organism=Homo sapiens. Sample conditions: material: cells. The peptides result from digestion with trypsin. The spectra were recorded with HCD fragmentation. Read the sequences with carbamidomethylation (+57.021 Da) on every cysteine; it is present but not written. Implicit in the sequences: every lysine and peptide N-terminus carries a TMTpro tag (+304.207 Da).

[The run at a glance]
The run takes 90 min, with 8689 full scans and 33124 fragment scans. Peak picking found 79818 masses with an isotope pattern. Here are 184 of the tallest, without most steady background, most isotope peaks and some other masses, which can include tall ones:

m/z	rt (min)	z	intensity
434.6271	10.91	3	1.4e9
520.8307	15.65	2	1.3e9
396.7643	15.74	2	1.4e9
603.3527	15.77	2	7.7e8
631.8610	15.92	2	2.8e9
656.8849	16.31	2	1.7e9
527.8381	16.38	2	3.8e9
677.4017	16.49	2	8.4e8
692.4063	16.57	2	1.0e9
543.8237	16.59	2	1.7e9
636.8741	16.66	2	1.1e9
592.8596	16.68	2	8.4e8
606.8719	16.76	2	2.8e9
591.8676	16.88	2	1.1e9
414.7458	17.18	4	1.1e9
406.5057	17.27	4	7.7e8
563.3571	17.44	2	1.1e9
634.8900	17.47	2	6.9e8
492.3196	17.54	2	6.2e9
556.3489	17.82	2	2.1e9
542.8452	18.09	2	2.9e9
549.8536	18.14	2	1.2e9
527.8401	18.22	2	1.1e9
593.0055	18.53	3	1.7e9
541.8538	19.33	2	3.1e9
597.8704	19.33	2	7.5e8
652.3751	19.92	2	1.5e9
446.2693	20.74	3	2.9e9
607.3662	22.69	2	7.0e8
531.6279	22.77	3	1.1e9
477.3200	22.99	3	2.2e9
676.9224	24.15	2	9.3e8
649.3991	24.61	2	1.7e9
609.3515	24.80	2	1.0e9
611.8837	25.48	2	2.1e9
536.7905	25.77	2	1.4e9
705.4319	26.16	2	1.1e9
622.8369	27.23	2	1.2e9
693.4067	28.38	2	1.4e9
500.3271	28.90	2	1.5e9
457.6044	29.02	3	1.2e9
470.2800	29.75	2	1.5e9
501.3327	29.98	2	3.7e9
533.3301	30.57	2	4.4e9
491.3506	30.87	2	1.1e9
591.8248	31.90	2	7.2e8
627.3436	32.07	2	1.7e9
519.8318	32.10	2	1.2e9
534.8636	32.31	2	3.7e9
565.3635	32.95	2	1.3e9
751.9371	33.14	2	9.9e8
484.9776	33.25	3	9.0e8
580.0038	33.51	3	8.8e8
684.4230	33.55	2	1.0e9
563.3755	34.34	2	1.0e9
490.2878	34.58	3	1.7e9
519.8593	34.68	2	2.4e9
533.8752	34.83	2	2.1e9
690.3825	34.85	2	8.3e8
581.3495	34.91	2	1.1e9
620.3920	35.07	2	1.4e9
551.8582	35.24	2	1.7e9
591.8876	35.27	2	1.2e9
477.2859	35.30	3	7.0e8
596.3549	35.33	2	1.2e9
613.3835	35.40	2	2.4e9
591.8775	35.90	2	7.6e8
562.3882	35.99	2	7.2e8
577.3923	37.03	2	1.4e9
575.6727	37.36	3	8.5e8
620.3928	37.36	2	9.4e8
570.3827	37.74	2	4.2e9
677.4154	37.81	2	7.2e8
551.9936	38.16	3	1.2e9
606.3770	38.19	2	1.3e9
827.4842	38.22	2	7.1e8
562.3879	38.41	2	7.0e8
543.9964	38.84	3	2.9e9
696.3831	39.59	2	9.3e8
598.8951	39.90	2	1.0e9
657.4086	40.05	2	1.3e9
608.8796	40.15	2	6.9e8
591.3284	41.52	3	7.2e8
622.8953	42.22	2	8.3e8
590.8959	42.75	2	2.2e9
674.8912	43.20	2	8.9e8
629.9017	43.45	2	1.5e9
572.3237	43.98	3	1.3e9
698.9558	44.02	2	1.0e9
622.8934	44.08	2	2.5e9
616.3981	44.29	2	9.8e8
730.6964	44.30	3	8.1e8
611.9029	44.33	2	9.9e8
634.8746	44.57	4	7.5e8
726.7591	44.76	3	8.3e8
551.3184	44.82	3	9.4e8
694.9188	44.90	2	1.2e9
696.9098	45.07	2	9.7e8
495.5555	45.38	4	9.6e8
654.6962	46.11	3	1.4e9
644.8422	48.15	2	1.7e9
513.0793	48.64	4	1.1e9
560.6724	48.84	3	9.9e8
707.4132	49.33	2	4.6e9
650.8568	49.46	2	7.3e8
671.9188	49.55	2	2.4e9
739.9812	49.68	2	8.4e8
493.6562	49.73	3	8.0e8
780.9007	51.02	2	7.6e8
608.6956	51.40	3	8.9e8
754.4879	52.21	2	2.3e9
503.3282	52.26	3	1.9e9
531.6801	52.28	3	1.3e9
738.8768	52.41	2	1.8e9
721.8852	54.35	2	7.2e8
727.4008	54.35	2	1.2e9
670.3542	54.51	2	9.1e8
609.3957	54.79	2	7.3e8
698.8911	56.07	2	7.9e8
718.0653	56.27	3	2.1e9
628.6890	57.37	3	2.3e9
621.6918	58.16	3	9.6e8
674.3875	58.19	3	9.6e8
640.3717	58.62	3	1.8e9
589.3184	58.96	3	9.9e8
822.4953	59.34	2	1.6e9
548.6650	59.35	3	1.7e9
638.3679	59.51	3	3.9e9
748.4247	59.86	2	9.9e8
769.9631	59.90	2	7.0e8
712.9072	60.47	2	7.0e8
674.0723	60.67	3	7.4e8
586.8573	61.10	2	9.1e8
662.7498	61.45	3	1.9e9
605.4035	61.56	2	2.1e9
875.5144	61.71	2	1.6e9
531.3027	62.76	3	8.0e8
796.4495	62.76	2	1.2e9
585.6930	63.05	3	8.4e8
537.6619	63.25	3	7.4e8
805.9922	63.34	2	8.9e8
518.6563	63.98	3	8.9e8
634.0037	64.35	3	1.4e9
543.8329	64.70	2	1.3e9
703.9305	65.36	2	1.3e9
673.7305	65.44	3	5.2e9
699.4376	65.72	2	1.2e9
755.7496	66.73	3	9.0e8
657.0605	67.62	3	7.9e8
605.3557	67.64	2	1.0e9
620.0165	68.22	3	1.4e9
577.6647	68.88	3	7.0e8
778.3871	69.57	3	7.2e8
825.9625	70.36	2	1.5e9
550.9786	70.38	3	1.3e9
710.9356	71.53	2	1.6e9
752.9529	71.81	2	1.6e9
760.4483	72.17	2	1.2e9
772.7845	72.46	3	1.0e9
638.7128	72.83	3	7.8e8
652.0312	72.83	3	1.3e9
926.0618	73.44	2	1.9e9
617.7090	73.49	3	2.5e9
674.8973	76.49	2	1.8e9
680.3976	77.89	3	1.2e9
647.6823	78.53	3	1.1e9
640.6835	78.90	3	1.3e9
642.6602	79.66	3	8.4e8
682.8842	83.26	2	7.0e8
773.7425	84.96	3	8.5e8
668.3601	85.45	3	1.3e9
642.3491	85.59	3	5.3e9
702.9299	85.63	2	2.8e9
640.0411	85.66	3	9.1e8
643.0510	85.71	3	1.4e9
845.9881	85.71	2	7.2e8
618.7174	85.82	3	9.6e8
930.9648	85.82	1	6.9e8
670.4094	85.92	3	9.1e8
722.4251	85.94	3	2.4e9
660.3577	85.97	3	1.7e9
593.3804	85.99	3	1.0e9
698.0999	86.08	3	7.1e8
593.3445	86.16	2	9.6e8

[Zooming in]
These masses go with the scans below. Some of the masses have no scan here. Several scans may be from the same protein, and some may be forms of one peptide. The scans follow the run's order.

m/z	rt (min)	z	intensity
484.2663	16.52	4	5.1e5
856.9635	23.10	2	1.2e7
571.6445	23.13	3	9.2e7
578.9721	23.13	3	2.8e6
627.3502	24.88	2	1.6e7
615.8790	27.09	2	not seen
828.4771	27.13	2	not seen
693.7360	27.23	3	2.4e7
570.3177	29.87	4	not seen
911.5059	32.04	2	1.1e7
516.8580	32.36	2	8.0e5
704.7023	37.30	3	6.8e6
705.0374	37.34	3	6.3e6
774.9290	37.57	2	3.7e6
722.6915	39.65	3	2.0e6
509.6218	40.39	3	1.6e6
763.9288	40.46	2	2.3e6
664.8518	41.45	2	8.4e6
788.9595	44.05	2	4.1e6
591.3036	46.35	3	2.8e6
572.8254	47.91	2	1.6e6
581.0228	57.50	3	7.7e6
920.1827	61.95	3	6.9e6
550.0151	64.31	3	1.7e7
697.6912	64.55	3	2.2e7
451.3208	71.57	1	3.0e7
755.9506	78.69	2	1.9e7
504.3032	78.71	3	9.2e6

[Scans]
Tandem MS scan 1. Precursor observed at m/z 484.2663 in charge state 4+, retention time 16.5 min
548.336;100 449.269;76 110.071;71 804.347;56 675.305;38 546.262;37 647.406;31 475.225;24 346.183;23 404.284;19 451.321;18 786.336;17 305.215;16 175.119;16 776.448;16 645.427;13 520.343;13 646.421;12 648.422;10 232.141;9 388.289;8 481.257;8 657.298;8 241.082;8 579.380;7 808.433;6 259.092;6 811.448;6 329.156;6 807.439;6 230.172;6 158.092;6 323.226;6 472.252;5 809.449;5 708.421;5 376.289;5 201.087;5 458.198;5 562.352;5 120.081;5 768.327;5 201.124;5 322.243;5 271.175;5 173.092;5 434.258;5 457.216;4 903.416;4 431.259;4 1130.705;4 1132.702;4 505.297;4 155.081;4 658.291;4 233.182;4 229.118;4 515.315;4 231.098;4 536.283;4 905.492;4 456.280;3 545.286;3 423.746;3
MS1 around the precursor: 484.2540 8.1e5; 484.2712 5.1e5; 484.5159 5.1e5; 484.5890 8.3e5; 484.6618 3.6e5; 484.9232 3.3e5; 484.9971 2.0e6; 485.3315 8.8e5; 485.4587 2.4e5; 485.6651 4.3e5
Ranking:
  VHTGFDQHEQK [almost certain]
Source protein: Serine/threonine-protein kinase PAK 4 (PAK4, O96013)
Labelled peaks:
451.321	y1
579.380	y2
708.421	y3
404.284	b1
271.175	b2^2
423.746	b5^2
481.257	b6^2
545.286	b7^2
562.352	y2-NH3
472.252	b6-H2O^2
536.283	b7-H2O^2
376.289	a1
110.071	Imm-H
120.081	Imm-F
305.215	cleaved tag

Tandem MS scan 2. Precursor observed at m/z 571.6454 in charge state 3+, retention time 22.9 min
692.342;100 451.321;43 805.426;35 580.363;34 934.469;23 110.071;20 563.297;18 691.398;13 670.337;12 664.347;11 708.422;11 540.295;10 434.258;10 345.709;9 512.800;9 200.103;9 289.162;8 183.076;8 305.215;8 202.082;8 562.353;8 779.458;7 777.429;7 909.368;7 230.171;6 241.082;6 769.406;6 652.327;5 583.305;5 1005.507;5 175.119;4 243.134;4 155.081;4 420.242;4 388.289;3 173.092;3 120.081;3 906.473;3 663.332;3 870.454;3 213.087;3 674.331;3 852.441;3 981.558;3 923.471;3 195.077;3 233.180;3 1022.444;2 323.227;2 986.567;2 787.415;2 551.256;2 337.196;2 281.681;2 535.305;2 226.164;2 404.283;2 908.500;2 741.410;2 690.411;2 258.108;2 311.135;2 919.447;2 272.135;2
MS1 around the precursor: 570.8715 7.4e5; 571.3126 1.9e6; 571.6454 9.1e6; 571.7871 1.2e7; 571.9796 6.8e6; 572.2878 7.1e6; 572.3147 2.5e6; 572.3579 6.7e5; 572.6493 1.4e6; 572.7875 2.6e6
Ranking:
  EEEIEAQEK [almost certain]
Source protein: DnaJ homolog subfamily C member 8 (DNAJC8, O75937)
Labelled peaks:
451.321	y1
226.164	y1^2
580.363	y2
708.422	y3
779.458	y4
908.500	y5
434.258	b1
563.297	b2
692.342	b3
805.426	b4
934.469	b5
1005.507	b6
562.353	y2-H2O
281.681	y2-H2O^2
690.411	y3-H2O
691.398	y3-NH3
345.709	y3-H2O^2
674.331	b3-H2O
787.415	b4-H2O
535.305	a2
664.347	a3
777.429	a4
906.473	a5
200.103	int(AQ)
243.134	int(EI)
258.108	int(QE)
305.215	cleaved tag

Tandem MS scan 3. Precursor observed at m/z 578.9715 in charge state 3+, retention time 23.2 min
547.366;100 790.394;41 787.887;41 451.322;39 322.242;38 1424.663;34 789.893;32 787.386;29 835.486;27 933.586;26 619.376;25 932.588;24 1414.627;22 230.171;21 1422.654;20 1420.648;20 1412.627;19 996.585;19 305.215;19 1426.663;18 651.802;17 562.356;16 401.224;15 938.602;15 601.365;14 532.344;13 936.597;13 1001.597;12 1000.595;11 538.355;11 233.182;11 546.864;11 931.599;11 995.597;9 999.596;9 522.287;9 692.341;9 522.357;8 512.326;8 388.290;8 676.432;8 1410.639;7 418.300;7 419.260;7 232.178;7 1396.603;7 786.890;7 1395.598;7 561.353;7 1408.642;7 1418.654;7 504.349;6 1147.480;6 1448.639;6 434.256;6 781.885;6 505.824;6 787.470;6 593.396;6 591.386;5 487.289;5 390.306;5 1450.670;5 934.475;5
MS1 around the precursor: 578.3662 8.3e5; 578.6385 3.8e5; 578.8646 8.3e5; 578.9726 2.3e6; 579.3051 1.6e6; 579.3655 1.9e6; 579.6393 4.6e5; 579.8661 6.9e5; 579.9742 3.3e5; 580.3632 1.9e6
Ranking: no reliable match

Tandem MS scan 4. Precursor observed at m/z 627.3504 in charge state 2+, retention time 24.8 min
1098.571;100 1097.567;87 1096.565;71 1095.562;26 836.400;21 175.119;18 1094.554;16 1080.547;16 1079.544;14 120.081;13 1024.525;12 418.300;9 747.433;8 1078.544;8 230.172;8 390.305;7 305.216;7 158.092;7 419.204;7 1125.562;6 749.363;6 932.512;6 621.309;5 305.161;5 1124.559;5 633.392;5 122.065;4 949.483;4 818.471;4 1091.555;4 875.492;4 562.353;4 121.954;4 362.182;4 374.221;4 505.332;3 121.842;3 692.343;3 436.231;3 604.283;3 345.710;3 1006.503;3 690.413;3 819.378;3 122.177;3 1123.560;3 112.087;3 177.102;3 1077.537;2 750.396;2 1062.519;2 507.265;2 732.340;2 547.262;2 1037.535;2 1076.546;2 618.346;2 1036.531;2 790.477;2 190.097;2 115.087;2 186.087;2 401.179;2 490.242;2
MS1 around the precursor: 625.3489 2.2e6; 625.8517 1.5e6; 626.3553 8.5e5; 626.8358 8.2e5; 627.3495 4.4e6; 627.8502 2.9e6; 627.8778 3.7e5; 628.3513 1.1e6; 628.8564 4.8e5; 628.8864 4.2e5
Ranking:
  LSGAGGAGGFR [almost certain]
Source protein: Alpha-internexin (INA, Q16352)
Labelled peaks:
175.119	y1
436.231	y4
507.265	y5
621.309	y7
692.343	y8
749.363	y9
836.400	y10
418.300	b1
505.332	b2
562.353	b3
633.392	b4
690.413	b5
747.433	b6
818.471	b7
875.492	b8
932.512	b9
158.092	y1-NH3
305.161	y2-NH3
362.182	y3-NH3
419.204	y4-NH3
490.242	y5-NH3
547.262	y6-NH3
604.283	y7-NH3
732.340	y9-NH3
819.378	y10-NH3
390.305	a1
790.477	a7
618.346	p-H2O^2
186.087	int(GAG)
112.087	Imm-R-NH3
120.081	Imm-F
305.216	cleaved tag

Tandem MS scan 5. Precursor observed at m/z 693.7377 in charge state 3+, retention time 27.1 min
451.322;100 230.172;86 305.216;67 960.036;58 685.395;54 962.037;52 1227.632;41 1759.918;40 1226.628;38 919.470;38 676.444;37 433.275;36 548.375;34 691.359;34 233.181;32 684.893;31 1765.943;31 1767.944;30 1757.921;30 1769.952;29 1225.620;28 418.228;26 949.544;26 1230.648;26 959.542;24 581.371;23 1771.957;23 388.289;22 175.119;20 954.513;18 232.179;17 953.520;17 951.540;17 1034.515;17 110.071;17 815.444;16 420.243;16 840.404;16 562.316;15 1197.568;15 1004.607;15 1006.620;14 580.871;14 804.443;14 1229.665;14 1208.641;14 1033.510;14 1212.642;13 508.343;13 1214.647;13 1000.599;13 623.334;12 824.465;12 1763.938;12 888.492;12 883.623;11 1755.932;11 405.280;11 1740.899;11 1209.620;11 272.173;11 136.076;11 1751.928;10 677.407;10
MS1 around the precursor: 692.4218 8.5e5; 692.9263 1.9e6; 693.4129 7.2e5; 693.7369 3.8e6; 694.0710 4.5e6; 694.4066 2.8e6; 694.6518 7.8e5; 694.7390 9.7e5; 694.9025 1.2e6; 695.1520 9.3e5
Ranking:
  QEEIDNYKK [almost certain]
Source protein: ELKS/Rab6-interacting/CAST family member 1 (ERC1, Q8IUD2)
Labelled peaks:
451.322	y1
883.623	y2
580.871	y4^2
433.275	b1
562.316	b2
691.359	b3
804.443	b4
919.470	b5
1033.510	b6
405.280	a1
136.076	Imm-Y
305.216	cleaved tag
1034.515	b6+i

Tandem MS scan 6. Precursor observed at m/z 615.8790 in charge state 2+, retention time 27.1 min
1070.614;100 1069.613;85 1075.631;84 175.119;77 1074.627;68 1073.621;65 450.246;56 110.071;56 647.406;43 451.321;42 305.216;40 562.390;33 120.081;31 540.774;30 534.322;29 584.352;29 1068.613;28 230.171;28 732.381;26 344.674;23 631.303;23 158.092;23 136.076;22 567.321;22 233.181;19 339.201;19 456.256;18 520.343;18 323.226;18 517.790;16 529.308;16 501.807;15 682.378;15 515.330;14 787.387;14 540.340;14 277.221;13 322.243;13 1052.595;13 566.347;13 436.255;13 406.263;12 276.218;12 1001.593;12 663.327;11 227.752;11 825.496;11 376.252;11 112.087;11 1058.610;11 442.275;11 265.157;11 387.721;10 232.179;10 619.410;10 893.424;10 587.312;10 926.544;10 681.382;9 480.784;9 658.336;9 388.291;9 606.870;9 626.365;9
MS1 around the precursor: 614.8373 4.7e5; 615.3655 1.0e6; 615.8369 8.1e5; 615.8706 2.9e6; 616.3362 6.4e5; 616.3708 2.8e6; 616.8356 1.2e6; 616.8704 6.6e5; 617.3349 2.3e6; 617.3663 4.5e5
Ranking: not identified

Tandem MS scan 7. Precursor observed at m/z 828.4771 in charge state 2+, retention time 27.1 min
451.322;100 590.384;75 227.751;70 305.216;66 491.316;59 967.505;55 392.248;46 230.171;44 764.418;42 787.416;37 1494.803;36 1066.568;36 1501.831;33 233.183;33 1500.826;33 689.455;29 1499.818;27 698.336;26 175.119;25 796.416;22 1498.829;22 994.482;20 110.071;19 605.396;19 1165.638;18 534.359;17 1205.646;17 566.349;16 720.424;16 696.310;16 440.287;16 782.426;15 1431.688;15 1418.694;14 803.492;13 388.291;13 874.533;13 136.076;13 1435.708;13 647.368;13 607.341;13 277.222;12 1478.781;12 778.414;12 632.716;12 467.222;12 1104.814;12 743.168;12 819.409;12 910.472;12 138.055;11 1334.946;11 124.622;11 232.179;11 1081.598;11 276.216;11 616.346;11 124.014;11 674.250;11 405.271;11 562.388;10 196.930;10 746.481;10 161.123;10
Ranking:
  SVVVGGASEDK [almost certain]
Source protein: Cadherin EGF LAG seven-pass G-type receptor 1 (CELSR1, Q9NYQ6)
Labelled peaks:
451.322	y1
566.349	y2
782.426	y4
910.472	y6
967.505	y7
1066.568	y8
1165.638	y9
392.248	b1
491.316	b2
590.384	b3
689.455	b4
746.481	b5
803.492	b6
874.533	b7
1205.646	b10
764.418	y4-H2O
562.388	a3
305.216	cleaved tag

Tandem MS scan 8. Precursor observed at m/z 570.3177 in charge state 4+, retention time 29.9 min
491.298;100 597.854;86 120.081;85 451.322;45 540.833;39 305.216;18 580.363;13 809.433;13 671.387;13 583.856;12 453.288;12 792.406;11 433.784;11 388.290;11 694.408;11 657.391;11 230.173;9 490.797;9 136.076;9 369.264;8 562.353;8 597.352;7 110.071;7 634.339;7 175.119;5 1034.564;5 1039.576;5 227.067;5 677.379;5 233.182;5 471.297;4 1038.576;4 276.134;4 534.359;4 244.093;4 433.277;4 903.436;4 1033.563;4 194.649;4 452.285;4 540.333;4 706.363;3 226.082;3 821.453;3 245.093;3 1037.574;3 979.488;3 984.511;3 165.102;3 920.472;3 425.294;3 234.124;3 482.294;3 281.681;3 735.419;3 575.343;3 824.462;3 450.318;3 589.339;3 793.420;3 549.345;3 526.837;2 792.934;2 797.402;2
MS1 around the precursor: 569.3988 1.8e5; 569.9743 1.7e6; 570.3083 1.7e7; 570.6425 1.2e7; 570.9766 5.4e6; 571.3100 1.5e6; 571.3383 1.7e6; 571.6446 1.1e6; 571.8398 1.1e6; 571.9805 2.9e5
Ranking:
  KEDVNFQDNEK [almost certain]
Source protein: Serine/threonine-protein phosphatase 6 regulatory ankyrin repeat subunit A (ANKRD28, O15084)
Labelled peaks:
451.322	y1
580.363	y2
694.408	y3
809.433	y4
369.264	b1^2
433.784	b2^2
491.298	b3^2
540.833	b4^2
597.854	b5^2
671.387	b6^2
735.419	b7^2
792.934	b8^2
562.353	y2-H2O
281.681	y2-H2O^2
677.379	y3-NH3
792.406	y4-NH3
920.472	y5-NH3
482.294	b3-H2O^2
589.339	b5-NH3^2
244.093	int(QD)
276.134	int(FQ)
120.081	Imm-F
305.216	cleaved tag

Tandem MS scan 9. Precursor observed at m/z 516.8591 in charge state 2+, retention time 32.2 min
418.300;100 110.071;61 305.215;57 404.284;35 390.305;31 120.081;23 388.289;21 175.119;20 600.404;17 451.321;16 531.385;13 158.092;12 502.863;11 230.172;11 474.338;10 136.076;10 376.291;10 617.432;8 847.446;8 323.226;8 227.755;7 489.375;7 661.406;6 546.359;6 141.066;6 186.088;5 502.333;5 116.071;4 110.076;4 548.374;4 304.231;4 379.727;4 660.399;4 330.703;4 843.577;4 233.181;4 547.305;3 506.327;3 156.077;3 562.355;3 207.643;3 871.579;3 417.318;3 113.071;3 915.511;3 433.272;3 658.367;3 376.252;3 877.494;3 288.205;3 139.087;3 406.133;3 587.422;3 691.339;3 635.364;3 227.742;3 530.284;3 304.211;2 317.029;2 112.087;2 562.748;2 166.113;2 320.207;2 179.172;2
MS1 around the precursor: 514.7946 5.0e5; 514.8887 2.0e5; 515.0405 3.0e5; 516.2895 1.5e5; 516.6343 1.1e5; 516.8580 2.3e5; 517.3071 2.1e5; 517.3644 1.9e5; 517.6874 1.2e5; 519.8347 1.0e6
Ranking: not identified

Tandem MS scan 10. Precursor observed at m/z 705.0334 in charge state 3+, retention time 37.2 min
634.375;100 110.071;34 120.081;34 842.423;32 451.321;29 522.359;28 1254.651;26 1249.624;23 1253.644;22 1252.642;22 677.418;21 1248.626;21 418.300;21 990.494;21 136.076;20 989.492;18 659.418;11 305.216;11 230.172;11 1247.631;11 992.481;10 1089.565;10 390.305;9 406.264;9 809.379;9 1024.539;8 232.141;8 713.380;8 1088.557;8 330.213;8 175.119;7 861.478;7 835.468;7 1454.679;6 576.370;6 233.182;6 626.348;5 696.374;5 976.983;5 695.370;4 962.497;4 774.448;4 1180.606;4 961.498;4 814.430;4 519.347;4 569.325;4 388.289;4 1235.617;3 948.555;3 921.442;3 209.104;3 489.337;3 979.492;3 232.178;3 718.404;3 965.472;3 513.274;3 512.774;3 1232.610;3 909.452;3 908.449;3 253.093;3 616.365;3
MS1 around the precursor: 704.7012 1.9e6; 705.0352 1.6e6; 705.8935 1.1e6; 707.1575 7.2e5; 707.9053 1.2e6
Ranking:
  TYGSEFVYSDHAK selected as M+1 [almost certain]
Source protein: DnaJ homolog subfamily C member 13 (DNAJC13, O75165)
Labelled peaks:
451.321	y1
522.359	y2
659.418	y3
330.213	y3^2
774.448	y4
861.478	y5
1024.539	y6
512.774	y6^2
406.264	b1
569.325	b2
626.348	b3
713.380	b4
842.423	b5
989.492	b6
1088.557	b7
1253.644	y8-NH3
695.370	b4-H2O
814.430	a5
961.498	a6
209.104	int(HA)
253.093	int(DH)
110.071	Imm-H
120.081	Imm-F
136.076	Imm-Y
305.216	cleaved tag
513.274	y6^2+i
696.374	b4-H2O+i
962.497	a6+i
990.494	b6+i
1089.565	b7+i
1254.651	y8-NH3+i

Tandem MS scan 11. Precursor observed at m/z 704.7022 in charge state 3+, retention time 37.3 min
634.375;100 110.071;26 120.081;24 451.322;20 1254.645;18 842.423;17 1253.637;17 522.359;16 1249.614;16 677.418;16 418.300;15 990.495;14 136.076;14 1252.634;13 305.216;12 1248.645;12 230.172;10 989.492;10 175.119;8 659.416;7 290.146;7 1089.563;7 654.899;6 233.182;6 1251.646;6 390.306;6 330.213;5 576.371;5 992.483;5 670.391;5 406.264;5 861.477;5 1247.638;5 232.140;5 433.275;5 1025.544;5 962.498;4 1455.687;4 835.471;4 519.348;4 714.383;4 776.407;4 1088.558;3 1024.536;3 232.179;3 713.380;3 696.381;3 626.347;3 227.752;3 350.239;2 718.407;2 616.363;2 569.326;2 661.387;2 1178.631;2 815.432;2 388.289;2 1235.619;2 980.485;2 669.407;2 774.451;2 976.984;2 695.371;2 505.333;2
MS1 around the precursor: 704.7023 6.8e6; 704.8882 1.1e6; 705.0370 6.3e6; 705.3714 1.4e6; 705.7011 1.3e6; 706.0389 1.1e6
Ranking:
  TYGSEFVYSDHAK [almost certain]
Source protein: DnaJ homolog subfamily C member 13 (DNAJC13, O75165)
Labelled peaks:
451.322	y1
522.359	y2
659.416	y3
330.213	y3^2
774.451	y4
861.477	y5
1024.536	y6
406.264	b1
569.326	b2
626.347	b3
713.380	b4
842.423	b5
989.492	b6
1088.558	b7
505.333	y2-NH3
695.371	b4-H2O
110.071	Imm-H
120.081	Imm-F
136.076	Imm-Y
305.216	cleaved tag

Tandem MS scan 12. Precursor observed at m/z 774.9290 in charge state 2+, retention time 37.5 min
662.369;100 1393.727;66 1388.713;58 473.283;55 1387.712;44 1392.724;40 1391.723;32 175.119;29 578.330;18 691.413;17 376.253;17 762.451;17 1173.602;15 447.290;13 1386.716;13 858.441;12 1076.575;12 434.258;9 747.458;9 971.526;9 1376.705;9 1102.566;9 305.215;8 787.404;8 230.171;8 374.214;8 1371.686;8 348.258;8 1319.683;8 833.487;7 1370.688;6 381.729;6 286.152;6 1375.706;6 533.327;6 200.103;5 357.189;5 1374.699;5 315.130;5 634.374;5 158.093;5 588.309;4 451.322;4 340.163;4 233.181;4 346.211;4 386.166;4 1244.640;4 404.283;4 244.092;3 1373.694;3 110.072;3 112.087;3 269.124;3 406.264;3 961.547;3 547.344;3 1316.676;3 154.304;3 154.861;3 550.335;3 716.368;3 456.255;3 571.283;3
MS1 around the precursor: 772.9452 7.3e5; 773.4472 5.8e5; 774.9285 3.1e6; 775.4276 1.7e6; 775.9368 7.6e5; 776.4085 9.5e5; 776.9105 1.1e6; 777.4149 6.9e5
Ranking:
  AAMLAAQDVAQR [almost certain]
Source protein: Small ribosomal subunit protein uS11 (RPS14, P62263)
Labelled peaks:
175.119	y1
374.214	y3
473.283	y4
588.309	y5
716.368	y6
787.404	y7
858.441	y8
971.526	y9
1102.566	y10
1173.602	y11
376.253	b1
447.290	b2
578.330	b3
691.413	b4
762.451	b5
833.487	b6
961.547	b7
1076.575	b8
158.093	y1-NH3
286.152	y2-NH3
357.189	y3-NH3
456.255	y4-NH3
571.283	y5-NH3
348.258	a1
550.335	a3
315.130	int(AQD)
386.166	int(AAQD)
112.087	Imm-R-NH3
305.215	cleaved tag

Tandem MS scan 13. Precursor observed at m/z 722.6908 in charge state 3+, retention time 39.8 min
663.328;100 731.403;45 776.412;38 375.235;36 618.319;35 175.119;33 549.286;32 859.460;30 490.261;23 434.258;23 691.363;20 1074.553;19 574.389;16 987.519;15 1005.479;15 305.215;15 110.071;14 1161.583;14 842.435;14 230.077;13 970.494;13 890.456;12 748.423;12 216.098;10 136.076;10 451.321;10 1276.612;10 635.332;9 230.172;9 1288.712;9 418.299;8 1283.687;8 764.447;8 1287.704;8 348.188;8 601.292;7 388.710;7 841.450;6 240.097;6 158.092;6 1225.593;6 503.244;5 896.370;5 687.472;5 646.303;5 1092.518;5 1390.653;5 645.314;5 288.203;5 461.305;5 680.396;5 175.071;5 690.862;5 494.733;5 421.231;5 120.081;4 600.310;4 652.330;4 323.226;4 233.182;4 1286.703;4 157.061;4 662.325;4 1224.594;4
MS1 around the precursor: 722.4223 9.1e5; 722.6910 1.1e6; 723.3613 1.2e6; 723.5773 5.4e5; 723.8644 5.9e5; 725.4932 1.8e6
Ranking:
  EDNLNDSSQQLQDSLR [almost certain]
Source protein: ELKS/Rab6-interacting/CAST family member 1 (ERC1, Q8IUD2)
Labelled peaks:
175.119	y1
288.203	y2
375.235	y3
490.261	y4
618.319	y5
731.403	y6
859.460	y7
987.519	y8
1074.553	y9
1161.583	y10
1276.612	y11
1390.653	y12
434.258	b1
549.286	b2
663.328	b3
776.412	b4
890.456	b5
1005.479	b6
1092.518	b7
158.092	y1-NH3
600.310	y5-H2O
601.292	y5-NH3
841.450	y7-H2O
842.435	y7-NH3
421.231	y7-H2O^2
970.494	y8-NH3
645.314	b3-H2O
646.303	b3-NH3
635.332	a3
157.061	int(SS-H2O)
175.071	int(SS)
216.098	int(SQ)
230.077	int(DN)
305.215	cleaved tag

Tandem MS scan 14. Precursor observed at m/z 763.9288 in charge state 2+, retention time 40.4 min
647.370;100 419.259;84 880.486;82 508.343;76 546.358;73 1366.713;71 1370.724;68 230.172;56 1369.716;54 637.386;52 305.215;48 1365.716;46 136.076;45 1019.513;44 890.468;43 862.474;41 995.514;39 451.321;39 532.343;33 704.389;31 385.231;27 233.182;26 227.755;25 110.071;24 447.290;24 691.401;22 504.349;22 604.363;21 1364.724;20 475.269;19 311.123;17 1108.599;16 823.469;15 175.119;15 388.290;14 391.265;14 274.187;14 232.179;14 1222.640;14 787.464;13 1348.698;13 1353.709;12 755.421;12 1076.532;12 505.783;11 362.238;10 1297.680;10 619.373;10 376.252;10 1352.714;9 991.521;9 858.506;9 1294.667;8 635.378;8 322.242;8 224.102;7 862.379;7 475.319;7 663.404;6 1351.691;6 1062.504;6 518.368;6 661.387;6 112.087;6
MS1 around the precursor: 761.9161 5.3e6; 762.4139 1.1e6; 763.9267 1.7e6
Ranking:
  NIDGWEGK [almost certain]
Source protein: Son of sevenless homolog 1 (SOS1, Q07889) (or a close relative)
Labelled peaks:
451.321	y1
508.343	y2
637.386	y3
823.469	y4
880.486	y5
995.514	y6
1108.599	y7
419.259	b1
532.343	b2
647.370	b3
704.389	b4
890.468	b5
1019.513	b6
1076.532	b7
862.474	y5-H2O
391.265	a1
504.349	a2
619.373	a3
991.521	a6
755.421	p-NH3^2
305.215	cleaved tag

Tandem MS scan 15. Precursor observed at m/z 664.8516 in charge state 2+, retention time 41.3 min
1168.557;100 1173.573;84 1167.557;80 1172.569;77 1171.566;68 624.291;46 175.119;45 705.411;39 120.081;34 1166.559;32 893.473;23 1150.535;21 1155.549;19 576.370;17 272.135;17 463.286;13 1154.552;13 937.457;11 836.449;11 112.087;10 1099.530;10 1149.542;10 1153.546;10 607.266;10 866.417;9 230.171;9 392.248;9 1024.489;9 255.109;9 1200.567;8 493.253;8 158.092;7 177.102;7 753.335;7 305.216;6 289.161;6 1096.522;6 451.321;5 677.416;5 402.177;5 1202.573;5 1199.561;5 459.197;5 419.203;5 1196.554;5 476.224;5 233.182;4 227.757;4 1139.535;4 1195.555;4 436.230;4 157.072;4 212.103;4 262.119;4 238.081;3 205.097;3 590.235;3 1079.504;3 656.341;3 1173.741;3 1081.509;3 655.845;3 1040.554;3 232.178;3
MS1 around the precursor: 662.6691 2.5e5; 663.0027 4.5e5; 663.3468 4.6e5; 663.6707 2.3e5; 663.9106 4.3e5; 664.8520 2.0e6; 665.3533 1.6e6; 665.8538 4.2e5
Ranking:
  SALEMGFNR [almost certain]
Source protein: Baculoviral IAP repeat-containing protein 2 (BIRC2, Q13490)
Labelled peaks:
175.119	y1
289.161	y2
436.230	y3
493.253	y4
624.291	y5
753.335	y6
866.417	y7
937.457	y8
392.248	b1
463.286	b2
576.370	b3
705.411	b4
836.449	b5
893.473	b6
1040.554	b7
158.092	y1-NH3
272.135	y2-NH3
419.203	y3-NH3
476.224	y4-NH3
607.266	y5-NH3
677.416	a4
655.845	p-H2O^2
656.341	p-NH3^2
112.087	Imm-R-NH3
120.081	Imm-F
305.216	cleaved tag

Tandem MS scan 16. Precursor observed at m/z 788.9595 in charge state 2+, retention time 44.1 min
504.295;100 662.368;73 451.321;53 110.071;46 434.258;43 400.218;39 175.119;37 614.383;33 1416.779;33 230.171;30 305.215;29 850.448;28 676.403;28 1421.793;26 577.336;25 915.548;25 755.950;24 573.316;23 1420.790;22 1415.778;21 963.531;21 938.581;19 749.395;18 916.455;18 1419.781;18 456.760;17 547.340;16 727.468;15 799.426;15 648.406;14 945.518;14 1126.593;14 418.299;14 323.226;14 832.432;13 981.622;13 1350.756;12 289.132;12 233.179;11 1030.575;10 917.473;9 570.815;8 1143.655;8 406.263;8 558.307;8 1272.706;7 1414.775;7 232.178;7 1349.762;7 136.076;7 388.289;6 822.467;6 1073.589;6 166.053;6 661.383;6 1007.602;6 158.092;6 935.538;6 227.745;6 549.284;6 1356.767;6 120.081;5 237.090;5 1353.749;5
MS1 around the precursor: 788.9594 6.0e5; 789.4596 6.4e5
Ranking:
  EIDSTLYK [almost certain]
Source protein: Baculoviral IAP repeat-containing protein 2 (BIRC2, Q13490)
Labelled peaks:
451.321	y1
614.383	y2
727.468	y3
915.548	y5
1030.575	y6
1143.655	y7
434.258	b1
547.340	b2
662.368	b3
749.395	b4
850.448	b5
963.531	b6
1126.593	b7
832.432	b5-H2O
945.518	b6-H2O
406.263	a1
935.538	a6
136.076	Imm-Y
305.215	cleaved tag

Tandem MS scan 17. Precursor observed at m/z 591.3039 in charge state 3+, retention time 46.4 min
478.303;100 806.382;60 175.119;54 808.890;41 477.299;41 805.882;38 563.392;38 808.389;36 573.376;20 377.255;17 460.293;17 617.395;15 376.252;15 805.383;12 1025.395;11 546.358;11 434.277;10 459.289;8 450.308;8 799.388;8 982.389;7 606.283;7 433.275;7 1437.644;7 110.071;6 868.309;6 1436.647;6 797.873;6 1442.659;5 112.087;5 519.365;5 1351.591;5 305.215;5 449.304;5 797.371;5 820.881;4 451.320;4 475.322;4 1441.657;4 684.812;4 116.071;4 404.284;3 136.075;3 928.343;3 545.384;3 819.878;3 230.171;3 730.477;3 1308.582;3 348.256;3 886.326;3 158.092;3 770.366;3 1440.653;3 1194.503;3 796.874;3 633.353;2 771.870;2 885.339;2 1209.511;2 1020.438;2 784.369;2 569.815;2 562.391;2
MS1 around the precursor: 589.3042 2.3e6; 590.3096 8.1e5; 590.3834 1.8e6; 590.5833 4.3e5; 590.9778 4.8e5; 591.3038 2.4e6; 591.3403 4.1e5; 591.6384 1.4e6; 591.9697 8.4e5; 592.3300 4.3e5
Ranking:
  VAAALPGMESTQDR with a sodium ion in place of a proton (+21.982 Da) (unlocalised) [highly likely]
Source protein: Ras-related protein Rab-6A (RAB6A, P20340)
Labelled peaks:
175.119	y1
606.283	y5
684.812	y13^2
404.284	b1
475.322	b2
546.358	b3
617.395	b4
730.477	b5
158.092	y1-NH3
928.343	y8-NH3
1025.395	y9-NH3
1209.511	y11-NH3
1351.591	y13-NH3
112.087	Imm-R-NH3
305.215	cleaved tag

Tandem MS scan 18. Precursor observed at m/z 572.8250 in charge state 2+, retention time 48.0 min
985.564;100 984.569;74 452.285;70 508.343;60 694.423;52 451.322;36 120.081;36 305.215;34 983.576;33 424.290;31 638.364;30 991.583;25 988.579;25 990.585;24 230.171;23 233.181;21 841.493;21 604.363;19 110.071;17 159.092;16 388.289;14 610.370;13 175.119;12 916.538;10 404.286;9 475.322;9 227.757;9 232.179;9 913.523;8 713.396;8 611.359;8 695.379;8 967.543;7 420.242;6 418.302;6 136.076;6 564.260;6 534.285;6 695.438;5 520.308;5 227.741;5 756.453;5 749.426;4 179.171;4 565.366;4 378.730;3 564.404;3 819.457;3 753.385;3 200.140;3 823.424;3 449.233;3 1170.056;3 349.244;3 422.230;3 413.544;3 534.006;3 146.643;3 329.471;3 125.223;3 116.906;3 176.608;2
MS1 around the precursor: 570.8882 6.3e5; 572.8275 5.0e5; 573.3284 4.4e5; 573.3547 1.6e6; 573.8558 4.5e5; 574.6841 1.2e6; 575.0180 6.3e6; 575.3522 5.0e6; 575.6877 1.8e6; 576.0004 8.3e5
Ranking: none found

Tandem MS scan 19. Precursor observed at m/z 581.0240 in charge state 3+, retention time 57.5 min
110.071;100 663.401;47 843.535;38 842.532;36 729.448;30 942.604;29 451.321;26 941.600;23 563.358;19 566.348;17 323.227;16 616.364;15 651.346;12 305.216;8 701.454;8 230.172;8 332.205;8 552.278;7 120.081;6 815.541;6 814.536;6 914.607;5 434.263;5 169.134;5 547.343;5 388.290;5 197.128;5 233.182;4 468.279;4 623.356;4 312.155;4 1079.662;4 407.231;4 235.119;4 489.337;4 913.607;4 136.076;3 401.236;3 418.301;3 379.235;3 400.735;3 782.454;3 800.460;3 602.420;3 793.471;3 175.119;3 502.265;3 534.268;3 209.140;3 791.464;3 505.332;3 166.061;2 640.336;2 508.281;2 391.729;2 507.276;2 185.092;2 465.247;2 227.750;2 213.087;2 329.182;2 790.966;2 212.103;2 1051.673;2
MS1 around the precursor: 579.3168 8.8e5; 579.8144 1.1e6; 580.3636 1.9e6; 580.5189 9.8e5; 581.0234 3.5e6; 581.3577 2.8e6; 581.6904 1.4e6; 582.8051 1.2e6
Ranking:
  Q[-17.0265]LSILVHPDK [more likely than not]
Source protein: DnaJ homolog subfamily C member 8 (DNAJC8, O75937), if the peptide is right
Labelled peaks:
451.321	y1
566.348	y2
663.401	y3
332.205	y3^2
800.460	y4
400.735	y4^2
563.358	y7^2
616.364	b3
729.448	b4
842.532	b5
941.600	b6
782.454	y4-H2O
391.729	y4-H2O^2
701.454	a4
814.536	a5
913.607	a6
185.092	int(PD-CO)
213.087	int(PD)
235.119	int(HP)
110.071	Imm-H
305.216	cleaved tag
401.236	y4^2+i
815.541	a5+i
843.535	b5+i

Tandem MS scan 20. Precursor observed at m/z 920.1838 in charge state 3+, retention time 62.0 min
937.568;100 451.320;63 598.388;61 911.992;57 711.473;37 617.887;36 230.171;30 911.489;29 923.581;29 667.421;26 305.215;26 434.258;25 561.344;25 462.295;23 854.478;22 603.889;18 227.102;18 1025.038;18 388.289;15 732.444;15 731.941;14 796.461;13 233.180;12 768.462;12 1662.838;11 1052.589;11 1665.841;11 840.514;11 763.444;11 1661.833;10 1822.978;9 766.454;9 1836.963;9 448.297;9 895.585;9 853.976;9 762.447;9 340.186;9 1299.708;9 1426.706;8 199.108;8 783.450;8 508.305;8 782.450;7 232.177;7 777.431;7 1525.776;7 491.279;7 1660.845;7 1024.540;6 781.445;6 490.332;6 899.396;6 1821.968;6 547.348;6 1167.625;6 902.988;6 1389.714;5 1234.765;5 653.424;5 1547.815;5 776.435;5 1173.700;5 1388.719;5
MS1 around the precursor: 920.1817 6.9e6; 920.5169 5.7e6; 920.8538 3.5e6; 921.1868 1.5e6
Ranking:
  EGKPTIVEEDDPELFK [almost certain]
Source protein: DnaJ homolog subfamily C member 8 (DNAJC8, O75937)
Labelled peaks:
451.320	y1
598.388	y2
711.473	y3
840.514	y4
937.568	y5
1052.589	y6
1167.625	y7
434.258	b1
491.279	b2
923.581	b3
462.295	b3^2
561.344	b5^2
1234.765	b6
617.887	b6^2
667.421	b7^2
731.941	b8^2
796.461	b9^2
853.976	b10^2
1821.968	b11
911.489	b11^2
1024.540	b13^2
895.585	a3
199.108	int(PT)
227.102	int(PE)
340.186	int(PEL)
490.332	int(GK)
305.215	cleaved tag
732.444	b8^2+i
911.992	b11^2+i
1822.978	b11+i

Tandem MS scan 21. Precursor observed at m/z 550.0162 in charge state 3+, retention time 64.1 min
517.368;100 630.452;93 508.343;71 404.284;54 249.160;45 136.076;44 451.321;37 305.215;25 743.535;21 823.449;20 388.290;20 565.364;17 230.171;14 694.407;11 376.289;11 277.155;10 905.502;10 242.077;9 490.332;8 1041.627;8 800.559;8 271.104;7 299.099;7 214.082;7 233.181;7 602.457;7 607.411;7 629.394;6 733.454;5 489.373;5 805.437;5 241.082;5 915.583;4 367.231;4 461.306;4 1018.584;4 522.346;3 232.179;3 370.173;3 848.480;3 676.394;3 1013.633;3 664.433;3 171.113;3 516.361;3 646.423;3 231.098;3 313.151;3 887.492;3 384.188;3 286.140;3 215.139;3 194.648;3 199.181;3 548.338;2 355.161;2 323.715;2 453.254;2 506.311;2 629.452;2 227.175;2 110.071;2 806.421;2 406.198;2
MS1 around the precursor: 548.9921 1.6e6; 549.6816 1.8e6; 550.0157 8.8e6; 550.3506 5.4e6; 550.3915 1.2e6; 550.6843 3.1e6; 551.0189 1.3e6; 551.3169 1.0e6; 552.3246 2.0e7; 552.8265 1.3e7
Ranking:
  VIILGDS[-18.0106]GVGK [highly likely]
Source protein: Ras-related protein Rab-7a (RAB7A, P51149)
Labelled peaks:
451.321	y1
508.343	y2
607.411	y3
664.433	y4
733.454	y5
367.231	y5^2
848.480	y6
905.502	y7
453.254	y7^2
1018.584	y8
404.284	b1
517.368	b2
630.452	b3
743.535	b4
800.559	b5
915.583	b6
1041.627	b8
490.332	y2-H2O
646.423	y4-H2O
887.492	y7-H2O
376.289	a1
489.373	a2
602.457	a3
1013.633	a8
171.113	int(LG)
199.181	int(II-CO)
227.175	int(II)
242.077	int(GDS[-18.0106])
286.140	int(LGD)
299.099	int(GDS[-18.0106]G)
355.161	int(LGDS[-18.0106])
305.215	cleaved tag

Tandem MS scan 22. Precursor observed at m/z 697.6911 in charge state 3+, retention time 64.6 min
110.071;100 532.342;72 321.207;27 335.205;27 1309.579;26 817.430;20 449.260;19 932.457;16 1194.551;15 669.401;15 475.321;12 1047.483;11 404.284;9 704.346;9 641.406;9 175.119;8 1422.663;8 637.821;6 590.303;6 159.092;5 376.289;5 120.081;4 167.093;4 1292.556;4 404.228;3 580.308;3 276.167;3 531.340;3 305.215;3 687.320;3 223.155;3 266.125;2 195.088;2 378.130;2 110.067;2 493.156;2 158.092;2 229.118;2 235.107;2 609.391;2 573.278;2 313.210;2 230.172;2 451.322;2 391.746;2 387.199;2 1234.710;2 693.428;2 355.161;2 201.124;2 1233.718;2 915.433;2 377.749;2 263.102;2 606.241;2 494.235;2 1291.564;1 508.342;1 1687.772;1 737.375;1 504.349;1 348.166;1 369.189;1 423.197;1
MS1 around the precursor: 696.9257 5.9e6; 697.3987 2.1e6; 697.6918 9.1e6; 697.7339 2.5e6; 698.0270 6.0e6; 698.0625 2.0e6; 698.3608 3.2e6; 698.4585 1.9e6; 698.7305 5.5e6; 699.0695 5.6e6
Ranking:
  VAGHIDFDDLNWQTR [almost certain]
Source protein: Retinol dehydrogenase 13 (RDH13, Q8NBN7)
Labelled peaks:
175.119	y1
276.167	y2
404.228	y3
590.303	y4
704.346	y5
817.430	y6
932.457	y7
1047.483	y8
1194.551	y9
1309.579	y10
1422.663	y11
1687.772	y14
404.284	b1
475.321	b2
532.342	b3
669.401	b4
335.205	b4^2
391.746	b5^2
449.260	b6^2
580.308	b8^2
637.821	b9^2
158.092	y1-NH3
387.199	y3-NH3
573.278	y4-NH3
687.320	y5-NH3
915.433	y7-NH3
1291.564	y10-H2O
1292.556	y10-NH3
376.289	a1
504.349	a3
641.406	a4
167.093	int(GH-CO)
195.088	int(GH)
201.124	int(ID-CO)
229.118	int(ID)
235.107	int(DF-CO)
263.102	int(DF)
266.125	int(AGH)
378.130	int(DFD)
423.197	int(GHID)
493.156	int(DFDD)
110.071	Imm-H
120.081	Imm-F
159.092	Imm-W
305.215	cleaved tag

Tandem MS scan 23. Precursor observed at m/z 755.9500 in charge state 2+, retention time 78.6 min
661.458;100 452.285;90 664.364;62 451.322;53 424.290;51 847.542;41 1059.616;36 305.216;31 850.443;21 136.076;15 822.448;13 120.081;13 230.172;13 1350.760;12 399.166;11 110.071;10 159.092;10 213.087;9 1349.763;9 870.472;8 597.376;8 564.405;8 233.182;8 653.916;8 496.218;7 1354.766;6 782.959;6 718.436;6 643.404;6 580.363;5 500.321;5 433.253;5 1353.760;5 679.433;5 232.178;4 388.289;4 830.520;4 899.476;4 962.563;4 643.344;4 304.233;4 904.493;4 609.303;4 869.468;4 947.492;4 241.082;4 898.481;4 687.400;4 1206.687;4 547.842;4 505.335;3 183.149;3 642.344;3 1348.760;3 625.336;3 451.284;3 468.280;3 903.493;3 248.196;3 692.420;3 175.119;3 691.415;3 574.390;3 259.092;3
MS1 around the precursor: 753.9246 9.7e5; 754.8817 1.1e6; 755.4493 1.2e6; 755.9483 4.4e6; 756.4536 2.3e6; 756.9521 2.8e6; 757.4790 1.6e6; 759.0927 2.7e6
Ranking:
  FPDWPIK [almost certain]
Source protein: DnaJ homolog subfamily C member 13 (DNAJC13, O75165)
Labelled peaks:
451.322	y1
564.405	y2
661.458	y3
847.542	y4
962.563	y5
1059.616	y6
452.285	b1
664.364	b3
850.443	b4
947.492	b5
424.290	a1
822.448	a4
213.087	int(PD)
399.166	int(PDW)
496.218	int(PDWP)
609.303	int(PDWPI)
120.081	Imm-F
159.092	Imm-W
305.216	cleaved tag

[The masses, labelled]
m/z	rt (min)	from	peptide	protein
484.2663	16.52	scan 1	VHTGFDQHEQK	PAK4
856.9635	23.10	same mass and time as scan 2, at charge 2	EEEIEAQEK	DNAJC8
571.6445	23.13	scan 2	EEEIEAQEK	DNAJC8
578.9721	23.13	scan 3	no label	-
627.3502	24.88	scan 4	LSGAGGAGGFR	INA
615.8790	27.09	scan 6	no label	-
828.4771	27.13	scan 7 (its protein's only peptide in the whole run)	SVVVGGASEDK	CELSR1 (rests on one peptide)
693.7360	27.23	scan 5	QEEIDNYKK	ERC1
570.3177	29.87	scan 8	KEDVNFQDNEK	ANKRD28
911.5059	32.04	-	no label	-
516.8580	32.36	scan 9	no label	-
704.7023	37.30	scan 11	TYGSEFVYSDHAK	DNAJC13
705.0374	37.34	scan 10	TYGSEFVYSDHAK selected as M+1	DNAJC13
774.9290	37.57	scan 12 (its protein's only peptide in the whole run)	AAMLAAQDVAQR	RPS14 (rests on one peptide)
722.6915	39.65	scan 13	EDNLNDSSQQLQDSLR	ERC1
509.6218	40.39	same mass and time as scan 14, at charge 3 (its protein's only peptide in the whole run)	NIDGWEGK	SOS1 (or a close relative) (rests on one peptide)
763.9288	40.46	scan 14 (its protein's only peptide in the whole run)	NIDGWEGK	SOS1 (or a close relative) (rests on one peptide)
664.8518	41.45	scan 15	SALEMGFNR	BIRC2
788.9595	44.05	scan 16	EIDSTLYK	BIRC2
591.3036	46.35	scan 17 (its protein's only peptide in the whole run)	VAAALPGMESTQDR with a sodium ion in place of a proton (+21.982 Da); the site is not settled	RAB6A (rests on one peptide)
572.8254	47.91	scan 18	no label	-
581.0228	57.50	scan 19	Q[-17.0265]LSILVHPDK (uncertain)	DNAJC8, if the peptide is right
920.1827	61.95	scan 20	EGKPTIVEEDDPELFK	DNAJC8
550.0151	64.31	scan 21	VIILGDS[-18.0106]GVGK	RAB7A
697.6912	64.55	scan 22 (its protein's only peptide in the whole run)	VAGHIDFDDLNWQTR	RDH13 (rests on one peptide)
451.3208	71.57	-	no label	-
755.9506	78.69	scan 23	FPDWPIK	DNAJC13
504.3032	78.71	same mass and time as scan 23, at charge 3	FPDWPIK	DNAJC13

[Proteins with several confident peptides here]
- Scans 2 and 20: 2 peptides of DnaJ homolog subfamily C member 8 (DNAJC8, O75937). These scans cover residues 144-159 and 193-201 of its 253 residues. Scan 19 may belong here too.
- Scans 5 and 13: 2 peptides of ELKS/Rab6-interacting/CAST family member 1 (ERC1, Q8IUD2). These scans cover residues 644-652 and 818-833 of its 1116 residues.
- Scans 10, 11 and 23: 2 peptides of DnaJ homolog subfamily C member 13 (DNAJC13, O75165). These scans cover residues 1267-1273 and 1672-1684 of its 2243 residues.
- Scans 15 and 16: 2 peptides of Baculoviral IAP repeat-containing protein 2 (BIRC2, Q13490). These scans cover residues 398-406 and 530-537 of its 618 residues.